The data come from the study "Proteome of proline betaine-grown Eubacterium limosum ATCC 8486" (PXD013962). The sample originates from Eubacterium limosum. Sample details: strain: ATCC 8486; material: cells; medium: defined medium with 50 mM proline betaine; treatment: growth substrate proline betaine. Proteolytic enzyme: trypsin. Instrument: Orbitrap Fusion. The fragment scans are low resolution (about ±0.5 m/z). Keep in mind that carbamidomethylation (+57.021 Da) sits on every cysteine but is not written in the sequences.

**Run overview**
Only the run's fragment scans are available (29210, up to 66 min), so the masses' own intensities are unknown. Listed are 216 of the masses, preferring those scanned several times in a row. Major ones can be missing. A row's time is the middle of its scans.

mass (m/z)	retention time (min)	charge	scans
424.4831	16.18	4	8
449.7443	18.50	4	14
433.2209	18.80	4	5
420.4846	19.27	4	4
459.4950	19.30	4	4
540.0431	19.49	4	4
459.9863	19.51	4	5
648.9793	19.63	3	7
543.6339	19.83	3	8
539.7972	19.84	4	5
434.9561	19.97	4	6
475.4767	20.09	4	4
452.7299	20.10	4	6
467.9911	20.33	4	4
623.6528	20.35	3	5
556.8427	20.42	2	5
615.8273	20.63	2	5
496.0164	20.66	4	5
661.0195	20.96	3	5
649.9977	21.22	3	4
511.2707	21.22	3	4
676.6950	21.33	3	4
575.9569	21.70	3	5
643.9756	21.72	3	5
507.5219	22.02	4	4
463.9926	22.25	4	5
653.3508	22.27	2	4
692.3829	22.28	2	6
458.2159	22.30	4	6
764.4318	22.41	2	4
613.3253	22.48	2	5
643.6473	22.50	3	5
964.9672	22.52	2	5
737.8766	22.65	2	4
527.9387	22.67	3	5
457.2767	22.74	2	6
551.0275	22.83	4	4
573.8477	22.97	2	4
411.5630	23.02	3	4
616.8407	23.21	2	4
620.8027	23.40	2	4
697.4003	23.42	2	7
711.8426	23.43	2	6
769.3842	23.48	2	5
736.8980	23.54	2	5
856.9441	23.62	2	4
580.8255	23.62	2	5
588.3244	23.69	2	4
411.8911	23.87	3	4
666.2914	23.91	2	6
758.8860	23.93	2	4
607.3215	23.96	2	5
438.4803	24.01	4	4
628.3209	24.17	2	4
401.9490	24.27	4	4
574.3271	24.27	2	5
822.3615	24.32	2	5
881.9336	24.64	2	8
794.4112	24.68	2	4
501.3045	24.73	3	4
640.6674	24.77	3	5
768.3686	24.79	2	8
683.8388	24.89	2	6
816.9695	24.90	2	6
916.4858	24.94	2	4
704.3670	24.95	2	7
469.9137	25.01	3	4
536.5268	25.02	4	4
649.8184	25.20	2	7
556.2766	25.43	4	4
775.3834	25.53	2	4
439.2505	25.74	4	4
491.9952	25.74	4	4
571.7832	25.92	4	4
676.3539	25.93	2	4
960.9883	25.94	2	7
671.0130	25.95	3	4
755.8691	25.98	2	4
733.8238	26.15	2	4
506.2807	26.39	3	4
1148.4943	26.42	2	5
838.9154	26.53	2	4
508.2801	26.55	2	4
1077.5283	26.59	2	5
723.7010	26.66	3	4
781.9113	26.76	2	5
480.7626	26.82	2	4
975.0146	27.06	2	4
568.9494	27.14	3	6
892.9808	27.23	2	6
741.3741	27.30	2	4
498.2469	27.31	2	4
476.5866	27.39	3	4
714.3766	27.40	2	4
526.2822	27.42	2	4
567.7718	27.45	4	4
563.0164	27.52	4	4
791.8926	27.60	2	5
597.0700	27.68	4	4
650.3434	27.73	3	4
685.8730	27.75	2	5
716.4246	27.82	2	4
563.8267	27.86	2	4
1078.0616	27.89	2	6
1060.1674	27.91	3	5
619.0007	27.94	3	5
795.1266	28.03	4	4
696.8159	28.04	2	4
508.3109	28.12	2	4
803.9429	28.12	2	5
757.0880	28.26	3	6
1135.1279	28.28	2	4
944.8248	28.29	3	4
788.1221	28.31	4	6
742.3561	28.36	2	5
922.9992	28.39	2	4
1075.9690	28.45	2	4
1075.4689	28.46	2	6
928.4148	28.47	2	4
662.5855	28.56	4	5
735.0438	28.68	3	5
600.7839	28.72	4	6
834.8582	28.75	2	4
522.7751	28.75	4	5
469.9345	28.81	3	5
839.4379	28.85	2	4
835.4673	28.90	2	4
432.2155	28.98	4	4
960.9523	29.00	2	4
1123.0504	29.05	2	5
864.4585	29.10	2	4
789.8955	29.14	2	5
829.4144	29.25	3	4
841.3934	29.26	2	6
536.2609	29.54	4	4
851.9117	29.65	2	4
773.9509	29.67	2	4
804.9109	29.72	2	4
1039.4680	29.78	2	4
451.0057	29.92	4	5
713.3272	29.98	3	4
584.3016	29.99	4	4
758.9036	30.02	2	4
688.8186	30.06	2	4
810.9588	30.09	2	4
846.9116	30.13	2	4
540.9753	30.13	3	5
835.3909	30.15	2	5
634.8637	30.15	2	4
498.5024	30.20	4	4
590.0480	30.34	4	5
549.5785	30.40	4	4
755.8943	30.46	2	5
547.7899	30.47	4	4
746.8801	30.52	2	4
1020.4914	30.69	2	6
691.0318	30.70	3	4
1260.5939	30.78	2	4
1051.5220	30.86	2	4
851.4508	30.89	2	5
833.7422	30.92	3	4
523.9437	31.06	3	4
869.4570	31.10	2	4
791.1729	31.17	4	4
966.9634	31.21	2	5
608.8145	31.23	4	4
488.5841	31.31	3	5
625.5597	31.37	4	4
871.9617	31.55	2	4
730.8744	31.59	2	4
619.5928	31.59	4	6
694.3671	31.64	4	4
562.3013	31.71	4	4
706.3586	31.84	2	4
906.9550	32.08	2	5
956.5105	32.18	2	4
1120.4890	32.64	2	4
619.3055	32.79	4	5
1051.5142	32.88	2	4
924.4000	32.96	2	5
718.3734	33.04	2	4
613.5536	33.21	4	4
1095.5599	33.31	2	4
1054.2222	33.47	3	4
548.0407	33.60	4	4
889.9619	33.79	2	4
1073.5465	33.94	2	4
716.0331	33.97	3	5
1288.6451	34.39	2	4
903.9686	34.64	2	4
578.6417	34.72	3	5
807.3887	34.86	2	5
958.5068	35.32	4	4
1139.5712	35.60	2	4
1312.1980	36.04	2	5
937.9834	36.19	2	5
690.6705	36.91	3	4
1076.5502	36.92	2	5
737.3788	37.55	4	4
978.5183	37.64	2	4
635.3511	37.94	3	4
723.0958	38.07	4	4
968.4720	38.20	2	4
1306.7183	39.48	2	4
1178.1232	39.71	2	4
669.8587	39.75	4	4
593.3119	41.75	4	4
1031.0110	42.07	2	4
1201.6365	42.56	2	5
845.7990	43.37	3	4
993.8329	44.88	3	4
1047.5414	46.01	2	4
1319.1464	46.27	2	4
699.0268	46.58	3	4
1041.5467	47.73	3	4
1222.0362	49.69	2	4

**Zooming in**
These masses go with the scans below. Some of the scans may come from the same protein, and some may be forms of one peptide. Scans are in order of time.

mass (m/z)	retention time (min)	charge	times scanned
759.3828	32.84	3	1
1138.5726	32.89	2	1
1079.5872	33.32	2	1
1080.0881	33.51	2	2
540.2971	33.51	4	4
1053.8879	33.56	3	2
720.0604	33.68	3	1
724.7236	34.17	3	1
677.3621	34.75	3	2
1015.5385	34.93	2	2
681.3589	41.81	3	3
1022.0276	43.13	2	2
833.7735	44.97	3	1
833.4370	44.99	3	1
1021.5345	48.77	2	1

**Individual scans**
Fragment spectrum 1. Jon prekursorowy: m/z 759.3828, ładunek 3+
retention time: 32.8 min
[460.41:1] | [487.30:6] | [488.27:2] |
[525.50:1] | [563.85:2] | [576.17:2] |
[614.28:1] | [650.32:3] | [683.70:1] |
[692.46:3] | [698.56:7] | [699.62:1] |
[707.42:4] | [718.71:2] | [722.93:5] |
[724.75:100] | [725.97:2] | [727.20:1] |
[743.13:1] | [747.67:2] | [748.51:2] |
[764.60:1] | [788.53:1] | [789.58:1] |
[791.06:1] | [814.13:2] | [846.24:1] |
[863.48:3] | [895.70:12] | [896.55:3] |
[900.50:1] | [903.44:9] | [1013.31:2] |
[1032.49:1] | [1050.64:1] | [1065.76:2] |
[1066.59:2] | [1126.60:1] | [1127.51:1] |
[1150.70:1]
Peak identities: [(895.70, "b16 2+"), (698.56, "b13-H2O 2+"), (487.30, "y4"), (707.42, "b13 2+"), (863.48, "y7"), (650.32, "y5"), (1065.76, "b19 2+"), (488.27, "y4 iso1"), (814.13, "b15 2+")]
ID: VIDFLSGHSAVTWVNYPDQK
Assignment confidence: 0.90
Close rivals: -
Protein: O-acetylhomoserine aminocarboxypropyltransferase (B2M23_03855, A0AAC9QSA2)

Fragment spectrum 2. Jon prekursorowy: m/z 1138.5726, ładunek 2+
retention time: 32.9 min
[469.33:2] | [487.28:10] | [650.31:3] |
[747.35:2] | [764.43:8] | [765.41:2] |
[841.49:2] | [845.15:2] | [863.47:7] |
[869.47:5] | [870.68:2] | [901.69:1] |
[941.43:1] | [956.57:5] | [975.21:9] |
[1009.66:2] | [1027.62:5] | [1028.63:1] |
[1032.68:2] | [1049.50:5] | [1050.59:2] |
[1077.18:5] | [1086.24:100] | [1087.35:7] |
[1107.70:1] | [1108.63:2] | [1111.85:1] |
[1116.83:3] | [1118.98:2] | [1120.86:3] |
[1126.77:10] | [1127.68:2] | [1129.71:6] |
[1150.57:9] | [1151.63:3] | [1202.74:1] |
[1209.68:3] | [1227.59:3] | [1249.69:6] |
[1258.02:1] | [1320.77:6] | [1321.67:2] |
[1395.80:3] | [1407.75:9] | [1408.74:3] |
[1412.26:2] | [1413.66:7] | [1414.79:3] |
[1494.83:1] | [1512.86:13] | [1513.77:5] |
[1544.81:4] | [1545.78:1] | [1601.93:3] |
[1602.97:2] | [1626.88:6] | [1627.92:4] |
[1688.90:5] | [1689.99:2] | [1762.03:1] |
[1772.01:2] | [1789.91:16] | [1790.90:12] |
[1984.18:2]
Same neutral mass as scan 1, at another charge and at about the same time. Shared peaks include scan 1's y4, y5 and y7.
Peak identities: [(1789.91, "b16"), (1512.86, "b14"), (1790.90, "b16 iso1"), (1126.77, "b11"), (487.28, "y4"), (1407.75, "y12"), (1150.57, "y9"), (975.21, "y17 2+"), (764.43, "y6"), (1413.66, "b13"), (863.47, "y7"), (1626.88, "b15"), (1129.71, "parent-H2O 2+"), (1320.77, "y11"), (1249.69, "y10"), (1049.50, "y8"), (1513.77, "b14 iso1"), (869.47, "b8"), (1027.62, "b10"), (1688.90, "y15"), (956.57, "b9"), (1544.81, "y13"), (1627.92, "b15 iso1"), (1408.74, "y12 iso1"), (1209.68, "b12-H2O"), (1227.59, "b12"), (1151.63, "y9 iso1"), (1601.93, "y14"), (650.31, "y5"), (1395.80, "b13-H2O"), (1414.79, "b13 iso1"), (747.35, "y6-NH3"), (1050.59, "y8 iso1"), (1127.68, "b11 iso1"), (1009.66, "b10-H2O"), (1108.63, "b11-H2O"), (1321.67, "y11 iso1"), (1689.99, "y15 iso1"), (1602.97, "y14 iso1"), (765.41, "y6 iso1"), (469.33, "y4-H2O"), (1494.83, "b14-H2O"), (1028.63, "b10 iso1"), (1545.78, "y13 iso1")]
ID: VIDFLSGHSAVTWVNYPDQK
Assignment confidence: 0.99
Close rivals: -
Protein: O-acetylhomoserine aminocarboxypropyltransferase (B2M23_03855, A0AAC9QSA2)

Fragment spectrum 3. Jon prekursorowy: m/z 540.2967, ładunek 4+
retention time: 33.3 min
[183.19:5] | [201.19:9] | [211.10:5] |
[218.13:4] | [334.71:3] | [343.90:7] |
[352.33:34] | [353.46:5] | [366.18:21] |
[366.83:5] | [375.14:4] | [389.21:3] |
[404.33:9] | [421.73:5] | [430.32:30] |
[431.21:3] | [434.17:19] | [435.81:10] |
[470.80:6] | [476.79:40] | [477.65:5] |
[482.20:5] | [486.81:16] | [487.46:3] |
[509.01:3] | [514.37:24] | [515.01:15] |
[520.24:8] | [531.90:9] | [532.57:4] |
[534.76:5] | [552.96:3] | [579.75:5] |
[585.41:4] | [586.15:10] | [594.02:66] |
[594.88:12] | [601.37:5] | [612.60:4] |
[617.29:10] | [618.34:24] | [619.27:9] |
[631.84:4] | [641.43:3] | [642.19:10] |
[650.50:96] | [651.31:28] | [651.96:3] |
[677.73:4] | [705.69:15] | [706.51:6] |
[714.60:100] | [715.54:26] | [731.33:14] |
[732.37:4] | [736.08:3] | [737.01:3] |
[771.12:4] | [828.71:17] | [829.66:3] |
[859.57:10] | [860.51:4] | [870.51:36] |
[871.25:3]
Peak identities: [(714.60, "y13 2+"), (650.50, "y12 2+"), (594.02, "y11 2+"), (476.79, "y13 3+"), (430.32, "b7 2+"), (618.34, "b5"), (514.37, "y14 3+"), (366.18, "b6 2+"), (434.17, "y12 3+"), (828.71, "b14 2+"), (486.81, "b8 2+"), (731.33, "b6"), (859.57, "b7"), (617.29, "y6"), (201.19, "y2-NH3"), (619.27, "b5 iso1"), (404.33, "y4"), (520.24, "y10 2+"), (732.37, "b6 iso1"), (860.51, "b7 iso1"), (218.13, "y2"), (736.08, "b12 2+"), (389.21, "b3")]
ID: KFIDNIQIFTHLANVADAK
Assignment confidence: 0.99
Close rivals: -
Protein: O-acetylhomoserine aminocarboxypropyltransferase (B2M23_03855, A0AAC9QSA2)

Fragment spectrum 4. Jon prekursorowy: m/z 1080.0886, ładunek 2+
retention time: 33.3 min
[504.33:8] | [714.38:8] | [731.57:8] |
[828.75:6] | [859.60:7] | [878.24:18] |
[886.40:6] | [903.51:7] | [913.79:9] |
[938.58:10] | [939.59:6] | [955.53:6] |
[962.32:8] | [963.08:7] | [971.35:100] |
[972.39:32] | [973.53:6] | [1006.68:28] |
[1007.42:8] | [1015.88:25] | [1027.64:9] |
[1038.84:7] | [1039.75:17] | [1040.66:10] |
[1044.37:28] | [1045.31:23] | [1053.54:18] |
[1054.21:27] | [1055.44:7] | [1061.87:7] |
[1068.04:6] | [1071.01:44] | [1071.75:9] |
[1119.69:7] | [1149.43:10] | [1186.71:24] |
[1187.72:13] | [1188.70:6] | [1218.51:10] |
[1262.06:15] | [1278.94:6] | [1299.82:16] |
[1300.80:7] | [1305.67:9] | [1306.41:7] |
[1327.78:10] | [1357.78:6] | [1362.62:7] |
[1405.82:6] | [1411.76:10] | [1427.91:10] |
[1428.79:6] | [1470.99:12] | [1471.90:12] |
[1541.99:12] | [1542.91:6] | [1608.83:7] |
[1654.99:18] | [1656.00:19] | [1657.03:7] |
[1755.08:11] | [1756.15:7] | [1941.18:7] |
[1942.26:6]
Peak identities: [(971.35, "b17 2+"), (1071.01, "parent-H2O 2+"), (1006.68, "b18 2+ or y18-H2O 2+"), (1015.88, "y18 2+"), (1186.71, "y11"), (878.24, "b15 2+"), (1654.99, "y15"), (1039.75, "y10"), (1299.82, "y12"), (1187.72, "y11 iso1"), (1470.99, "b12"), (1541.99, "b13"), (1471.90, "b12 iso1"), (1755.08, "b15"), (938.58, "y9"), (1427.91, "y13"), (1040.66, "y10 iso1"), (913.79, "b16 2+"), (714.38, "b6-NH3 or y13 2+"), (504.33, "b4"), (731.57, "b6"), (1941.18, "b17"), (1300.80, "y12 iso1"), (1756.15, "b15 iso1"), (859.60, "b7"), (1119.69, "b9"), (1542.91, "b13 iso1"), (955.53, "b8-NH3"), (939.59, "y9 iso1"), (1942.26, "b17 iso1"), (1357.78, "b11"), (1428.79, "y13 iso1")]
ID: KFIDNIQIFTHLANVADAK at M+1
Assignment confidence: 0.99
Close rivals: -
Protein: O-acetylhomoserine aminocarboxypropyltransferase (B2M23_03855, A0AAC9QSA2)

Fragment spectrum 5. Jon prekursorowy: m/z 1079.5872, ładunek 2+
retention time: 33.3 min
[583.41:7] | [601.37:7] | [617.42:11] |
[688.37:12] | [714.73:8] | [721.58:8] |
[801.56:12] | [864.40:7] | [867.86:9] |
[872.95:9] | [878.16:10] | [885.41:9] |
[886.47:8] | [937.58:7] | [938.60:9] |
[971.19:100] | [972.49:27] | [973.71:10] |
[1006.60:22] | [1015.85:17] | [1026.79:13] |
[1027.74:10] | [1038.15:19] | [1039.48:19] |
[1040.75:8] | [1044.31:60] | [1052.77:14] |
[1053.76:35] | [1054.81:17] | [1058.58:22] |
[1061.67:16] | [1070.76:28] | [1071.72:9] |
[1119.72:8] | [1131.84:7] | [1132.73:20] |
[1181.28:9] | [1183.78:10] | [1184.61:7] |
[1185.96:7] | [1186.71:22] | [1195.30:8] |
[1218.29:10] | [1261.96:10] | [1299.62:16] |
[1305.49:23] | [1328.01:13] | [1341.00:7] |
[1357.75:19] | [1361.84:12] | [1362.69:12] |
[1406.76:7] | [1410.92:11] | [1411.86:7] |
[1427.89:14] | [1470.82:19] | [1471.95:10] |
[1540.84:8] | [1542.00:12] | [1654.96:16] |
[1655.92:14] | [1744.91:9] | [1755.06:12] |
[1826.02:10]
Peak identities: [(971.19, "b17 2+"), (1070.76, "parent-H2O 2+"), (972.49, "b8"), (1006.60, "b18 2+ or y18-H2O 2+"), (1186.71, "y11"), (1357.75, "b11"), (1039.48, "y10"), (1470.82, "b12"), (1015.85, "y18 2+"), (1299.62, "y12"), (1654.96, "y15"), (1427.89, "y13"), (1755.06, "b15"), (801.56, "y8"), (1542.00, "b13"), (688.37, "y7"), (617.42, "y6"), (1471.95, "b12 iso1"), (1826.02, "b16"), (878.16, "b15 2+"), (885.41, "y16 2+"), (938.60, "y9"), (1540.84, "y14"), (1119.72, "b9"), (714.73, "y13 2+"), (601.37, "b5-NH3")]
ID: KFIDNIQIFTHLANVADAK
Assignment confidence: 0.99
Close rivals: -
Protein: O-acetylhomoserine aminocarboxypropyltransferase (B2M23_03855, A0AAC9QSA2)

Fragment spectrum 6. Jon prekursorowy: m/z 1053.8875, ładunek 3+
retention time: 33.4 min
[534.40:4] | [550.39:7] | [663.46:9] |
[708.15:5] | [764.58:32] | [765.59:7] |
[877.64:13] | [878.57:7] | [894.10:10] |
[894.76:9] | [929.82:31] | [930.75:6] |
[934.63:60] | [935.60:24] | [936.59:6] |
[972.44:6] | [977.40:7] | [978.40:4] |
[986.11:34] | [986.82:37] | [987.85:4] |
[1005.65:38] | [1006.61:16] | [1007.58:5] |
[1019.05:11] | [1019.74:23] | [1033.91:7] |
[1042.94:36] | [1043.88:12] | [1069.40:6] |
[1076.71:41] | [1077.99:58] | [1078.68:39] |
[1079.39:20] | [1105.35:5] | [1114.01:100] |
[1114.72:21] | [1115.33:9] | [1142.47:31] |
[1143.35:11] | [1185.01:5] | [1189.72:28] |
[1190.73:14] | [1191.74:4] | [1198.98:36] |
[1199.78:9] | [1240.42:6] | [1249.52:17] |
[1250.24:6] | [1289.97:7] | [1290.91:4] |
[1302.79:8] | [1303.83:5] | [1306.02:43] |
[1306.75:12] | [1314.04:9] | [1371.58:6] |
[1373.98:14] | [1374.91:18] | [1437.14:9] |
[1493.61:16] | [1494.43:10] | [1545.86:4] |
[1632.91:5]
Peak identities: [(1114.01, "b22 2+"), (934.63, "y8"), (1077.99, "b21 2+"), (1306.02, "y25 2+"), (1076.71, "y10"), (1005.65, "y9"), (1042.94, "b20 2+"), (1198.98, "b24 2+"), (986.11, "b19 2+"), (764.58, "y6"), (1142.47, "b23 2+"), (929.82, "b18 2+"), (1189.72, "y11"), (935.60, "y8 iso1"), (1249.52, "b25 2+"), (1006.61, "y9 iso1"), (1493.61, "b29 2+"), (1373.98, "y13"), (1190.73, "y11 iso1"), (877.64, "y7"), (894.10, "b17 2+"), (1314.04, "b26 2+"), (663.46, "y5"), (1437.14, "b28 2+"), (1302.79, "y12"), (878.57, "y7 iso1"), (550.39, "b5"), (765.59, "y6 iso1"), (1069.40, "b21-H2O 2+"), (1371.58, "b27 2+"), (1240.42, "b25-H2O 2+"), (1303.83, "y12 iso1"), (1632.91, "y16"), (1545.86, "y15"), (534.40, "y4")]
ID: SLVIHPATTTHQQLSGDALLAAGITEDMIR
Assignment confidence: 0.99
Close rivals: -
Protein: O-acetylhomoserine aminocarboxypropyltransferase (B2M23_03855, A0AAC9QSA2)

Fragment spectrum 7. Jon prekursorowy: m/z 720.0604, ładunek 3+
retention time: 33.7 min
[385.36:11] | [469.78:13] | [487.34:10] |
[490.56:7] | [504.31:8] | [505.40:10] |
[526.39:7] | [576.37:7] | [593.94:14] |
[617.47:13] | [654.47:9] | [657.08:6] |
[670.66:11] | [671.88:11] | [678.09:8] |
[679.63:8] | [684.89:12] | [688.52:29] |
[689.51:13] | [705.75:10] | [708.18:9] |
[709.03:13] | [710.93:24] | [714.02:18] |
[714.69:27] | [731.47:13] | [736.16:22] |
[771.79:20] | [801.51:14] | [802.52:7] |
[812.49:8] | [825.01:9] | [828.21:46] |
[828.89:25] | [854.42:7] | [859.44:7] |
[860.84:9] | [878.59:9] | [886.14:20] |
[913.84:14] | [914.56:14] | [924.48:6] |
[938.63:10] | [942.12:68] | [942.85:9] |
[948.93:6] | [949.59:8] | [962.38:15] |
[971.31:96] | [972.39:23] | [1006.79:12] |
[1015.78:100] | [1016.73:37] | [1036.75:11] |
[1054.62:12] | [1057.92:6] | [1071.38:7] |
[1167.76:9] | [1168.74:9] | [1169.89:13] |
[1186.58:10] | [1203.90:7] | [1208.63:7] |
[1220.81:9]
Same neutral mass as scan 5, at another charge and at about the same time. Shared peaks include scan 5's b17 2+, y6, y7, y8, y9, y11, y13 2+ and y18 2+.
Peak identities: [(1015.78, "y18 2+"), (971.31, "b17 2+"), (942.12, "y17 2+"), (828.21, "y15 2+"), (688.52, "y7"), (714.69, "y13 2+"), (828.89, "b14 2+"), (736.16, "b12 2+"), (771.79, "b13 2+"), (593.94, "y11 2+"), (913.84, "b16 2+"), (801.51, "y8"), (689.51, "y7 iso1"), (469.78, "y9 2+"), (731.47, "b6"), (617.47, "y6"), (1006.79, "b18 2+ or y18-H2O 2+"), (1186.58, "y11"), (938.63, "y9"), (1220.81, "b10"), (504.31, "b4"), (679.63, "b11 2+"), (802.52, "y8 iso1"), (859.44, "b7")]
ID: KFIDNIQIFTHLANVADAK
Assignment confidence: 0.99
Close rivals: -
Protein: O-acetylhomoserine aminocarboxypropyltransferase (B2M23_03855, A0AAC9QSA2)

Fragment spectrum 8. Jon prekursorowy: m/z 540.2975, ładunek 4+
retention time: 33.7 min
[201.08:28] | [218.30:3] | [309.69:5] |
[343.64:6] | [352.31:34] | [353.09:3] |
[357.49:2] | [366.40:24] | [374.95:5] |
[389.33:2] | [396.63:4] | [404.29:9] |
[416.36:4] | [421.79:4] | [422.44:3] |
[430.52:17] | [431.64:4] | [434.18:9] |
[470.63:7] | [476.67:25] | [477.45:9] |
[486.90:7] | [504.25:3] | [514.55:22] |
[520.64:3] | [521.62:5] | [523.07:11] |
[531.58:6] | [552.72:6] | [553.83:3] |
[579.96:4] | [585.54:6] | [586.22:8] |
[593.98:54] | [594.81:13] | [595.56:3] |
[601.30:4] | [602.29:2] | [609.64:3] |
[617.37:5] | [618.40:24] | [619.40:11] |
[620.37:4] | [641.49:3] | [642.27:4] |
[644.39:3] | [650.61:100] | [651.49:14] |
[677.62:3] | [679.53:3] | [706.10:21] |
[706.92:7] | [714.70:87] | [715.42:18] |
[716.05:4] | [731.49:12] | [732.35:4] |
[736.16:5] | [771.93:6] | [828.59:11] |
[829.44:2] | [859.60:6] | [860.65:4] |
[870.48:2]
The same neutral mass as scan 7, in a different charge state and at about the same time. The peaks in common include scan 7's b4, b6, b7, b11 2+, b12 2+, y6, y11 2+ and y13 2+.
Peak identities: [(650.61, "y12 2+"), (714.70, "y13 2+"), (593.98, "y11 2+"), (476.67, "y13 3+"), (618.40, "b5"), (366.40, "b6 2+"), (514.55, "y14 3+"), (430.52, "b7 2+"), (731.49, "b6"), (619.40, "b5 iso1"), (404.29, "y4"), (434.18, "y12 3+"), (859.60, "b7"), (617.37, "y6"), (736.16, "b12 2+"), (732.35, "b6 iso1"), (218.30, "y2"), (504.25, "b4"), (679.53, "b11 2+"), (389.33, "b3")]
ID: KFIDNIQIFTHLANVADAK
Assignment confidence: 0.99
Close rivals: -
Protein: O-acetylhomoserine aminocarboxypropyltransferase (B2M23_03855, A0AAC9QSA2)

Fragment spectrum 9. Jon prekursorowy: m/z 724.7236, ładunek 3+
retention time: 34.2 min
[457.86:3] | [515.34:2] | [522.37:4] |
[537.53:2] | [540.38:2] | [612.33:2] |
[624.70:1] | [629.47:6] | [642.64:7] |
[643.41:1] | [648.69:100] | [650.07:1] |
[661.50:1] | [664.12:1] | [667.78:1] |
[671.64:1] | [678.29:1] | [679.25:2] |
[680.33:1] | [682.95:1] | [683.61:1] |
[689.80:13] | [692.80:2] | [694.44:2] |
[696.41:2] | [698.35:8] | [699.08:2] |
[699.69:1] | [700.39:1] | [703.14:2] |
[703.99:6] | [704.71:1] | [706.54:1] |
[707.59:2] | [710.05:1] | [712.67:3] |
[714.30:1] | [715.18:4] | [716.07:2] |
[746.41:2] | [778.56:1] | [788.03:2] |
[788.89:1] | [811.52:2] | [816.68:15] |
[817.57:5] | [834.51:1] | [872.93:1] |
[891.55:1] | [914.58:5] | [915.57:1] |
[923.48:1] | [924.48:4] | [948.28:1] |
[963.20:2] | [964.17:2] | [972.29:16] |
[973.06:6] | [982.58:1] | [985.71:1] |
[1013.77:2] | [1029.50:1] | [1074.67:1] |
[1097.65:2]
Peak identities: no assignments
ID: no peptide assigned

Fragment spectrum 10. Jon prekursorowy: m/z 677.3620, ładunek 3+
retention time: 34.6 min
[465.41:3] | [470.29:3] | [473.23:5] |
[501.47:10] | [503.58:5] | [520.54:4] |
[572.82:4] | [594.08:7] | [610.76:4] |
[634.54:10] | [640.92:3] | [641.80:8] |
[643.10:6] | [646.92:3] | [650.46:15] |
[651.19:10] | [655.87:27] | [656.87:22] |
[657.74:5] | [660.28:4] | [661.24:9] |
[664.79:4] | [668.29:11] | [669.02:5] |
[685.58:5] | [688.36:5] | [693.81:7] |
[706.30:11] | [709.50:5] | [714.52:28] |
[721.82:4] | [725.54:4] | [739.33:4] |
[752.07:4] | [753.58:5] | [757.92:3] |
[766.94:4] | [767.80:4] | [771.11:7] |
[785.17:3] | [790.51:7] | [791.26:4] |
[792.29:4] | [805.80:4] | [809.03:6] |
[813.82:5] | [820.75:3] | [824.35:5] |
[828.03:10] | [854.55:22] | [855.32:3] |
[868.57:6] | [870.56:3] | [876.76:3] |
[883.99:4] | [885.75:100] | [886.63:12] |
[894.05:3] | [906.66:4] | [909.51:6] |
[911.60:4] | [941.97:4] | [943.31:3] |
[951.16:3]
Against scan 7, this peptide measures about 128.10 Da lighter. Shared peaks include that scan's y7, y13 2+ and y15 2+.
Peak identities: [(885.75, "y16 2+"), (714.52, "y13 2+"), (650.46, "y12 2+"), (828.03, "y15 2+"), (688.36, "y7")]
ID: FIDNIQIFTHLANVADAK
Assignment confidence: 0.99
Close rivals: -
Protein: O-acetylhomoserine aminocarboxypropyltransferase (B2M23_03855, A0AAC9QSA2)

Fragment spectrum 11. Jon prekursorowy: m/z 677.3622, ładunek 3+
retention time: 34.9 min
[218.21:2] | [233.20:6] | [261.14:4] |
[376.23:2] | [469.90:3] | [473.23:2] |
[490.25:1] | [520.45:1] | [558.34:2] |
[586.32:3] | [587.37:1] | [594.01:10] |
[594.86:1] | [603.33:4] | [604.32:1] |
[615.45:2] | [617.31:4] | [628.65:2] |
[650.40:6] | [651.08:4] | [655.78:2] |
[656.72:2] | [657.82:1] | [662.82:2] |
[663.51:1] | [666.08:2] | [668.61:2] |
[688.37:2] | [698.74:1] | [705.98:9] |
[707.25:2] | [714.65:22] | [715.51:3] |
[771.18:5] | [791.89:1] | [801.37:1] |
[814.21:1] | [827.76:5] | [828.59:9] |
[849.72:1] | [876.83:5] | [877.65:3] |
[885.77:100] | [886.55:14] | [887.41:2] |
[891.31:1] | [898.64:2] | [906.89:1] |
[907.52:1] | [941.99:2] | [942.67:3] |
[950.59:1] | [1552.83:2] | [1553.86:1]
The same precursor as scan 10 and at about the same time. Shared peaks include scan 10's y7, y12 2+, y13 2+, y15 2+ and y16 2+.
Peak identities: [(885.77, "y16 2+"), (714.65, "y13 2+"), (594.01, "y11 2+"), (233.20, "a2"), (650.40, "y12 2+"), (827.76, "y15 2+"), (771.18, "y14 2+"), (261.14, "b2"), (603.33, "b5"), (617.31, "y6"), (586.32, "b5-NH3"), (469.90, "y9 2+"), (688.37, "y7"), (604.32, "b5 iso1"), (587.37, "b5-NH3 iso1")]
ID: FIDNIQIFTHLANVADAK
Assignment confidence: 0.99
Close rivals: -
Protein: O-acetylhomoserine aminocarboxypropyltransferase (B2M23_03855, A0AAC9QSA2)

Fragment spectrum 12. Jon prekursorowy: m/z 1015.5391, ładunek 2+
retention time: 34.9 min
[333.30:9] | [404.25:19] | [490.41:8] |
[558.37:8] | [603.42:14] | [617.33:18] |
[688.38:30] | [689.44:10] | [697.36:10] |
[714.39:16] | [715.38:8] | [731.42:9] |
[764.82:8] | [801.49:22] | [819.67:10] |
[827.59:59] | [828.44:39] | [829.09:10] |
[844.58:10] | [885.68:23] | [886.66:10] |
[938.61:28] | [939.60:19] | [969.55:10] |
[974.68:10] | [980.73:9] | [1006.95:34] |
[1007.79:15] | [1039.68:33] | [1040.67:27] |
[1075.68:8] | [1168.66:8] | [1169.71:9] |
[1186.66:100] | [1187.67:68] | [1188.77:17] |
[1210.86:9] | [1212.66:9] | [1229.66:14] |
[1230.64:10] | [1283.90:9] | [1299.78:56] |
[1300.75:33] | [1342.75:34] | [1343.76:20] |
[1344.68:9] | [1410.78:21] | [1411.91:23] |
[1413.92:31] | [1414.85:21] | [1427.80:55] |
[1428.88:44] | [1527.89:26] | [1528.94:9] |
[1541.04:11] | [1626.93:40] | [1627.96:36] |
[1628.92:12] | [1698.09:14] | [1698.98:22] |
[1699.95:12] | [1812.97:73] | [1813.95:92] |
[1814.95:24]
Same neutral mass as scan 11, in a different charge state and at about the same time. The peaks in common include that scan's b5, y6, y7 and y16 2+.
Peak identities: [(1186.66, "y11"), (1813.95, "b16 iso1"), (1812.97, "b16"), (1187.67, "y11 iso1"), (1299.78, "y12"), (1427.80, "y13"), (1428.88, "y13 iso1"), (1626.93, "b14"), (1627.96, "b14 iso1"), (1006.95, "parent-H2O 2+"), (1342.75, "b11"), (1300.75, "y12 iso1"), (1039.68, "y10"), (1413.92, "b12"), (688.38, "y7"), (938.61, "y9"), (1040.67, "y10 iso1"), (1527.89, "b13"), (1411.91, "y13-NH3 iso1"), (885.68, "y16 2+"), (801.49, "y8"), (1410.78, "y13-NH3"), (1414.85, "b12 iso1"), (1343.76, "b11 iso1"), (939.60, "y9 iso1"), (404.25, "y4"), (617.33, "y6"), (714.39, "b6-NH3"), (1229.66, "b10"), (1698.09, "b15"), (603.42, "b5"), (1541.04, "y14"), (689.44, "y7 iso1"), (1230.64, "b10 iso1"), (974.68, "b8-NH3"), (844.58, "b7"), (1528.94, "b13 iso1"), (731.42, "b6"), (333.30, "y3"), (1212.66, "b10-NH3"), (1169.71, "y11-NH3"), (490.41, "b4"), (715.38, "b6-NH3 iso1"), (764.82, "b13 2+"), (1168.66, "y11-H2O"), (1075.68, "b9-NH3")]
ID: FIDNIQIFTHLANVADAK
Assignment confidence: 0.99
Close rivals: -
Protein: O-acetylhomoserine aminocarboxypropyltransferase (B2M23_03855, A0AAC9QSA2)

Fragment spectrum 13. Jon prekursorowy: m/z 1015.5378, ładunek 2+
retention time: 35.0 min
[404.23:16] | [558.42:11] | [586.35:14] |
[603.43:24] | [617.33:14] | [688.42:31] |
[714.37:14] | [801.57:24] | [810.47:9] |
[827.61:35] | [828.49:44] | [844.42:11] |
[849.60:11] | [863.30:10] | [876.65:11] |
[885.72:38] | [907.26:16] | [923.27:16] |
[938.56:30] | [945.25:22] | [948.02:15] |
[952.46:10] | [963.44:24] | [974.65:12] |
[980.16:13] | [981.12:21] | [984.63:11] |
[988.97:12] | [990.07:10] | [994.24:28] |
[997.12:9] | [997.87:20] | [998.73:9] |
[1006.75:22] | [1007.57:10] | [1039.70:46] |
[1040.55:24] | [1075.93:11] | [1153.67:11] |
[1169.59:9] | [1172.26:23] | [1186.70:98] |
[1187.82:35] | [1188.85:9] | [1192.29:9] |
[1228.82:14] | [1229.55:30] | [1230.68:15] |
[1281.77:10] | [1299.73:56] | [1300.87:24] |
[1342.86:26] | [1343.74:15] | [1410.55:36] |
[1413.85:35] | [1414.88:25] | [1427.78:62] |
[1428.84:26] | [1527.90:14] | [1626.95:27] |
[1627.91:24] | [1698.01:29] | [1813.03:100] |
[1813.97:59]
Same precursor as scan 12 and at about the same time. Recurring here: that scan's y7, y8, y9, y10, y11, y12, y13 and y16 2+.
Peak identities: [(1813.03, "b16"), (1186.70, "y11"), (1427.78, "y13"), (1813.97, "b16 iso1"), (1299.73, "y12"), (1039.70, "y10"), (885.72, "y16 2+"), (1187.82, "y11 iso1"), (1413.85, "b12"), (827.61, "b7-NH3"), (688.42, "y7"), (938.56, "y9"), (1698.01, "b15"), (1626.95, "b14"), (1428.84, "y13 iso1"), (1342.86, "b11"), (1414.88, "b12 iso1"), (1300.87, "y12 iso1"), (603.43, "b5"), (801.57, "y8"), (1040.55, "y10 iso1"), (1627.91, "b14 iso1"), (1006.75, "parent-H2O 2+"), (404.23, "y4"), (907.26, "b16 2+"), (1343.74, "b11 iso1"), (586.35, "b5-NH3"), (617.33, "y6"), (1527.90, "b13"), (714.37, "b6-NH3 or y13 2+"), (974.65, "b8-NH3"), (849.60, "b15 2+"), (844.42, "b7"), (876.65, "y16-H2O 2+"), (1281.77, "y12-H2O")]
ID: FIDNIQIFTHLANVADAK
Assignment confidence: 0.99
Close rivals: -
Protein: O-acetylhomoserine aminocarboxypropyltransferase (B2M23_03855, A0AAC9QSA2)

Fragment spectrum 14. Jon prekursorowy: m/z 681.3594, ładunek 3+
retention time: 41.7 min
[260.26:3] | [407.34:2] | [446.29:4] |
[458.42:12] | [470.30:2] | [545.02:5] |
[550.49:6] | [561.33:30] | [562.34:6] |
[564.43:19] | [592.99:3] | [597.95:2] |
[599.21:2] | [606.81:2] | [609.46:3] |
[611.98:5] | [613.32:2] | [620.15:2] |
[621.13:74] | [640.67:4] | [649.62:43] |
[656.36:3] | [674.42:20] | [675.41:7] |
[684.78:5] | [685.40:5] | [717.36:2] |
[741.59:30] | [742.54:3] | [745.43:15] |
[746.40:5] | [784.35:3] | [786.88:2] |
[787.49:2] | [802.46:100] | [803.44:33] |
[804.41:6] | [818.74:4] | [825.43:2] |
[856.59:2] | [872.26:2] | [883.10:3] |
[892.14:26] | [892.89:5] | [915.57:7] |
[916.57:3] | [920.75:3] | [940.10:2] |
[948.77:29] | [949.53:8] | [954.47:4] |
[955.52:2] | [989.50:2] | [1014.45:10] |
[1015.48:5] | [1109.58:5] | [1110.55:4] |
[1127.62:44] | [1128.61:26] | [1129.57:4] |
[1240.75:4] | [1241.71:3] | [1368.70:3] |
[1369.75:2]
Peak identities: [(802.46, "y8"), (621.13, "b12 2+"), (1127.62, "b11"), (649.62, "b13 2+"), (803.44, "y8 iso1"), (741.59, "b15 2+"), (561.33, "y5"), (948.77, "b19 2+"), (1128.61, "b11 iso1"), (892.14, "b18 2+"), (674.42, "y6"), (564.43, "b11 2+"), (745.43, "y7"), (458.42, "y9 2+"), (1014.45, "b10"), (915.57, "y9"), (675.41, "y6 iso1"), (562.34, "y5 iso1"), (1109.58, "b11-H2O"), (1015.48, "b10 iso1"), (746.40, "y7 iso1"), (446.29, "y4"), (1240.75, "b12"), (1368.70, "b14"), (916.57, "y9 iso1"), (260.26, "y2"), (470.30, "b5"), (856.59, "b17 2+"), (1369.75, "b14 iso1"), (786.88, "y15 2+")]
ID: VSIGLENADDLIGALDDALK
Assignment confidence: 0.99
Close rivals: -
Protein: O-acetylhomoserine aminocarboxypropyltransferase (B2M23_03855, A0AAC9QSA2)

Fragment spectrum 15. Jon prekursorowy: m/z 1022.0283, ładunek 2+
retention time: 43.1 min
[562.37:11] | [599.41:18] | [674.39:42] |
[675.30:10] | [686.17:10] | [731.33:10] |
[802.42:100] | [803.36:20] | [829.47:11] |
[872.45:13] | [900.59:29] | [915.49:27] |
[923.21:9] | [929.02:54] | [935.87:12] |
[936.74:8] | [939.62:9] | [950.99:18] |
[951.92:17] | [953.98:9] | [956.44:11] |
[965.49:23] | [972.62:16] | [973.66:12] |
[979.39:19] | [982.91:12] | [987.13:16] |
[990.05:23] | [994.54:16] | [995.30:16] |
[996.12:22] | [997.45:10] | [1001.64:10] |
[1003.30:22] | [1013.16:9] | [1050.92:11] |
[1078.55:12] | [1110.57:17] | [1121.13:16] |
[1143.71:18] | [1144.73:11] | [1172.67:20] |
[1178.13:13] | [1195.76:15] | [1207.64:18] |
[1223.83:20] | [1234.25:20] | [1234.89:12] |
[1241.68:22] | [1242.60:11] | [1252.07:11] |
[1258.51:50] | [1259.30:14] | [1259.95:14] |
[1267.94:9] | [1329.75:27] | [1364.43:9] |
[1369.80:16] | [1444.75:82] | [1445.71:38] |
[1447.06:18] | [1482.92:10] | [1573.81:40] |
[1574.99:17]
Compared with scan 14, the neutral mass is about 0.99 Da heavier. Shared peaks include that scan's y6, y8 and y9.
Peak identities: [(802.42, "y8"), (1444.75, "y14"), (929.02, "y18 2+"), (1258.51, "y12"), (674.39, "y6"), (1573.81, "y15"), (1445.71, "y14 iso1"), (900.59, "b9"), (915.49, "y9"), (1329.75, "y13"), (1241.68, "b12"), (803.36, "y8 iso1"), (1143.71, "y11"), (599.41, "b6"), (1574.99, "y15 iso1"), (1110.57, "b11-H2O"), (972.62, "y19 2+"), (1369.80, "b14"), (872.45, "a9 or y17 2+"), (1144.73, "y11 iso1"), (1242.60, "b12 iso1"), (997.45, "b10-H2O"), (1482.92, "b15"), (675.30, "y6 iso1"), (1013.16, "parent-H2O 2+")]
ID: VSIGLEN[+0.9840]ADDLIGALDDALK
Assignment confidence: 0.99
Close rivals: -
Protein: O-acetylhomoserine aminocarboxypropyltransferase (B2M23_03855, A0AAC9QSA2)

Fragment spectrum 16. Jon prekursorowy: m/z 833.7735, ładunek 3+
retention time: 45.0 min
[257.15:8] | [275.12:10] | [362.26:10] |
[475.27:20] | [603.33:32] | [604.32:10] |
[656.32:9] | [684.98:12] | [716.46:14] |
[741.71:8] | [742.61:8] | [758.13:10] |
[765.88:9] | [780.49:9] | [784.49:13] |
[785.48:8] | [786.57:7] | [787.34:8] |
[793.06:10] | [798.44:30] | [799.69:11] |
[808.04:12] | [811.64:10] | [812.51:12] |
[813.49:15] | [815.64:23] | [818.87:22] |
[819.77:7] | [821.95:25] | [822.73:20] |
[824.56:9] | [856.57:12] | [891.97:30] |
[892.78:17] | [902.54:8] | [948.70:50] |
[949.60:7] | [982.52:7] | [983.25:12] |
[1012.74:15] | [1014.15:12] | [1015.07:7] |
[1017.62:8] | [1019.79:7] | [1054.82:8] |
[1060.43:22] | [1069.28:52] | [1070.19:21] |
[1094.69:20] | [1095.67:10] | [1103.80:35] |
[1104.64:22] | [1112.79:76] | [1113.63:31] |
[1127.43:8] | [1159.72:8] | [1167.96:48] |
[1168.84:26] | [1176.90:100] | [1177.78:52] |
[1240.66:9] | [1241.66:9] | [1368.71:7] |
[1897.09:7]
Peak identities: [(1176.90, "b23 2+"), (1112.79, "b22 2+"), (1069.28, "b21 2+"), (948.70, "b19 2+"), (1167.96, "b23-H2O 2+"), (1103.80, "b22-H2O 2+"), (603.33, "y5"), (891.97, "b18 2+"), (1060.43, "b21-H2O 2+ or b21-NH3 2+"), (475.27, "y4"), (1012.74, "b20 2+"), (716.46, "y6"), (784.49, "b8"), (856.57, "b17 2+"), (684.98, "b14 2+"), (275.12, "y2"), (362.26, "y3"), (604.32, "y5 iso1"), (1241.66, "y12-NH3"), (1240.66, "b12"), (902.54, "y8"), (785.48, "b8 iso1"), (787.34, "y7"), (1017.62, "y9"), (257.15, "y2-H2O"), (1127.43, "b11"), (741.71, "b15 2+"), (1368.71, "b14")]
ID: VSIGLENADDLIGALDDALKLSQQ at M+1
Assignment confidence: 0.99
Close rivals: -
Protein: O-acetylhomoserine aminocarboxypropyltransferase (B2M23_03855, A0AAC9QSA2)

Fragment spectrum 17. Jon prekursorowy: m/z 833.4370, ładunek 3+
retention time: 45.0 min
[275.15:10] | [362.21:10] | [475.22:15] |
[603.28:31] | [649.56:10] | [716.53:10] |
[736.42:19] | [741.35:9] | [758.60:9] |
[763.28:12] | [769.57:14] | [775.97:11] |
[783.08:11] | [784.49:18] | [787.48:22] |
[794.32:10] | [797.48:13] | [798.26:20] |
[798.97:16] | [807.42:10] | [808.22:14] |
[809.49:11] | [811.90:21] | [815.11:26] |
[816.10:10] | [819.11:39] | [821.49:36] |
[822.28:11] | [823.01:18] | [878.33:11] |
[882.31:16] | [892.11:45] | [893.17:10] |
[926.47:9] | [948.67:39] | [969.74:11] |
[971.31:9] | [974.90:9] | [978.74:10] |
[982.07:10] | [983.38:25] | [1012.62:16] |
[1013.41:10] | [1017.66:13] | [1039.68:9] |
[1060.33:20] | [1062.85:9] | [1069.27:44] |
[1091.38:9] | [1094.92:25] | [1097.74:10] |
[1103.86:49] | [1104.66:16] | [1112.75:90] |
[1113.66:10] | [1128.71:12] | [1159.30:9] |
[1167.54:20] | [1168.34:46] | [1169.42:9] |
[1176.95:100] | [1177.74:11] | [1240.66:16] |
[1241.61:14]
Compared with scan 14, the neutral mass is about 456.23 Da heavier. Recurring here: that scan's b12, b13 2+, b15 2+, b18 2+ and b19 2+. Moved by the same mass: scan 14's y2 to 716.53 (y6 here), y5 to 1017.66 (y9 here).
Peak identities: [(1176.95, "b23 2+"), (1112.75, "b22 2+"), (1103.86, "b22-H2O 2+"), (892.11, "b18 2+"), (1069.27, "b21 2+"), (948.67, "b19 2+"), (603.28, "y5"), (787.48, "y7"), (784.49, "b8"), (1240.66, "b12"), (798.97, "b16 2+"), (1012.62, "b20 2+"), (475.22, "y4"), (1241.61, "b12 iso1"), (1017.66, "y9"), (716.53, "y6"), (362.21, "y3"), (649.56, "b13 2+"), (275.15, "y2"), (741.35, "b15 2+")]
ID: VSIGLENADDLIGALDDALKLSQQ
Assignment confidence: 0.90
Close rivals: -
Protein: O-acetylhomoserine aminocarboxypropyltransferase (B2M23_03855, A0AAC9QSA2)

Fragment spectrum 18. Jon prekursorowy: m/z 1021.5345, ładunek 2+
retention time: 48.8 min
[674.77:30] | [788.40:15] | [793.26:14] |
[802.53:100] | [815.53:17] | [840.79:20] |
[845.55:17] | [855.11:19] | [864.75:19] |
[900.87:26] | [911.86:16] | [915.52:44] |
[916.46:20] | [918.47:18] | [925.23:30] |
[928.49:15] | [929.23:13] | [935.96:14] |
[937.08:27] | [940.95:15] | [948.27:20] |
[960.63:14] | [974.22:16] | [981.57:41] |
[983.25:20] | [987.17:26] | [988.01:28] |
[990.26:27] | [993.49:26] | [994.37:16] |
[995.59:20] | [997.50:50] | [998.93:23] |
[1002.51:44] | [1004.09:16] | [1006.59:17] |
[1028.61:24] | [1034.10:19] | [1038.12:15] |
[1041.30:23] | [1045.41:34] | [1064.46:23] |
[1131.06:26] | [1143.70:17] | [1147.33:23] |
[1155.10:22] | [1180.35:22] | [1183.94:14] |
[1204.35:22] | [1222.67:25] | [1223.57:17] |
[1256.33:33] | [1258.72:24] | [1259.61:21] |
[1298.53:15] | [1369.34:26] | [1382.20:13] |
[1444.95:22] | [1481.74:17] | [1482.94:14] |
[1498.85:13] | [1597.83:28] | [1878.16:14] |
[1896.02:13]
Against scan 15, the neutral mass is about 0.99 Da lighter. The peaks in common include that scan's y8, y9, y11 and y12.
Peak identities: [(802.53, "y8"), (997.50, "b10-NH3"), (915.52, "y9"), (1222.67, "b12-H2O"), (1028.61, "y10"), (1258.72, "y12"), (1259.61, "y12 iso1"), (916.46, "y9 iso1"), (1223.57, "b12-H2O iso1"), (1481.74, "b15"), (1143.70, "y11"), (1896.02, "b19")]
ID: VSIGLENADDLIGALDDALK
Assignment confidence: 0.90
Close rivals: -
Protein: O-acetylhomoserine aminocarboxypropyltransferase (B2M23_03855, A0AAC9QSA2)

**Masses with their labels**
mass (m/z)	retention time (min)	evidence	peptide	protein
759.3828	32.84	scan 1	VIDFLSGHSAVTWVNYPDQK	O-acetylhomoserine aminocarboxypropyltransferase (A0AAC9QSA2)
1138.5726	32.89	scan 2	VIDFLSGHSAVTWVNYPDQK	O-acetylhomoserine aminocarboxypropyltransferase (A0AAC9QSA2)
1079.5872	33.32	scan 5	KFIDNIQIFTHLANVADAK	O-acetylhomoserine aminocarboxypropyltransferase (A0AAC9QSA2)
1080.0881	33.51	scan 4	KFIDNIQIFTHLANVADAK at M+1	O-acetylhomoserine aminocarboxypropyltransferase (A0AAC9QSA2)
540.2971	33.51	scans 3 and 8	KFIDNIQIFTHLANVADAK	O-acetylhomoserine aminocarboxypropyltransferase (A0AAC9QSA2)
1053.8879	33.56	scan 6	SLVIHPATTTHQQLSGDALLAAGITEDMIR	O-acetylhomoserine aminocarboxypropyltransferase (A0AAC9QSA2)
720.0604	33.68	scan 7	KFIDNIQIFTHLANVADAK	O-acetylhomoserine aminocarboxypropyltransferase (A0AAC9QSA2)
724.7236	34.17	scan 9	unknown	-
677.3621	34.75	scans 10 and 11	FIDNIQIFTHLANVADAK	O-acetylhomoserine aminocarboxypropyltransferase (A0AAC9QSA2)
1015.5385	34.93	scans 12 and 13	FIDNIQIFTHLANVADAK	O-acetylhomoserine aminocarboxypropyltransferase (A0AAC9QSA2)
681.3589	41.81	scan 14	VSIGLENADDLIGALDDALK	O-acetylhomoserine aminocarboxypropyltransferase (A0AAC9QSA2)
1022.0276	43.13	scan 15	VSIGLEN[+0.9840]ADDLIGALDDALK	O-acetylhomoserine aminocarboxypropyltransferase (A0AAC9QSA2)
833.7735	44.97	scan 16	VSIGLENADDLIGALDDALKLSQQ at M+1	O-acetylhomoserine aminocarboxypropyltransferase (A0AAC9QSA2)
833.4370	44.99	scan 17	VSIGLENADDLIGALDDALKLSQQ	O-acetylhomoserine aminocarboxypropyltransferase (A0AAC9QSA2)
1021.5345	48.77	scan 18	VSIGLENADDLIGALDDALK	O-acetylhomoserine aminocarboxypropyltransferase (A0AAC9QSA2)

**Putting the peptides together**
- Scans 1, 2, 3, 4, 5, 6, 7, 8, 10, 11, 12, 13, 14, 15, 16, 17 and 18: 6 peptides of O-acetylhomoserine aminocarboxypropyltransferase (B2M23_03855, A0AAC9QSA2). These scans cover residues 305-324 and 357-429 of its 429 residues.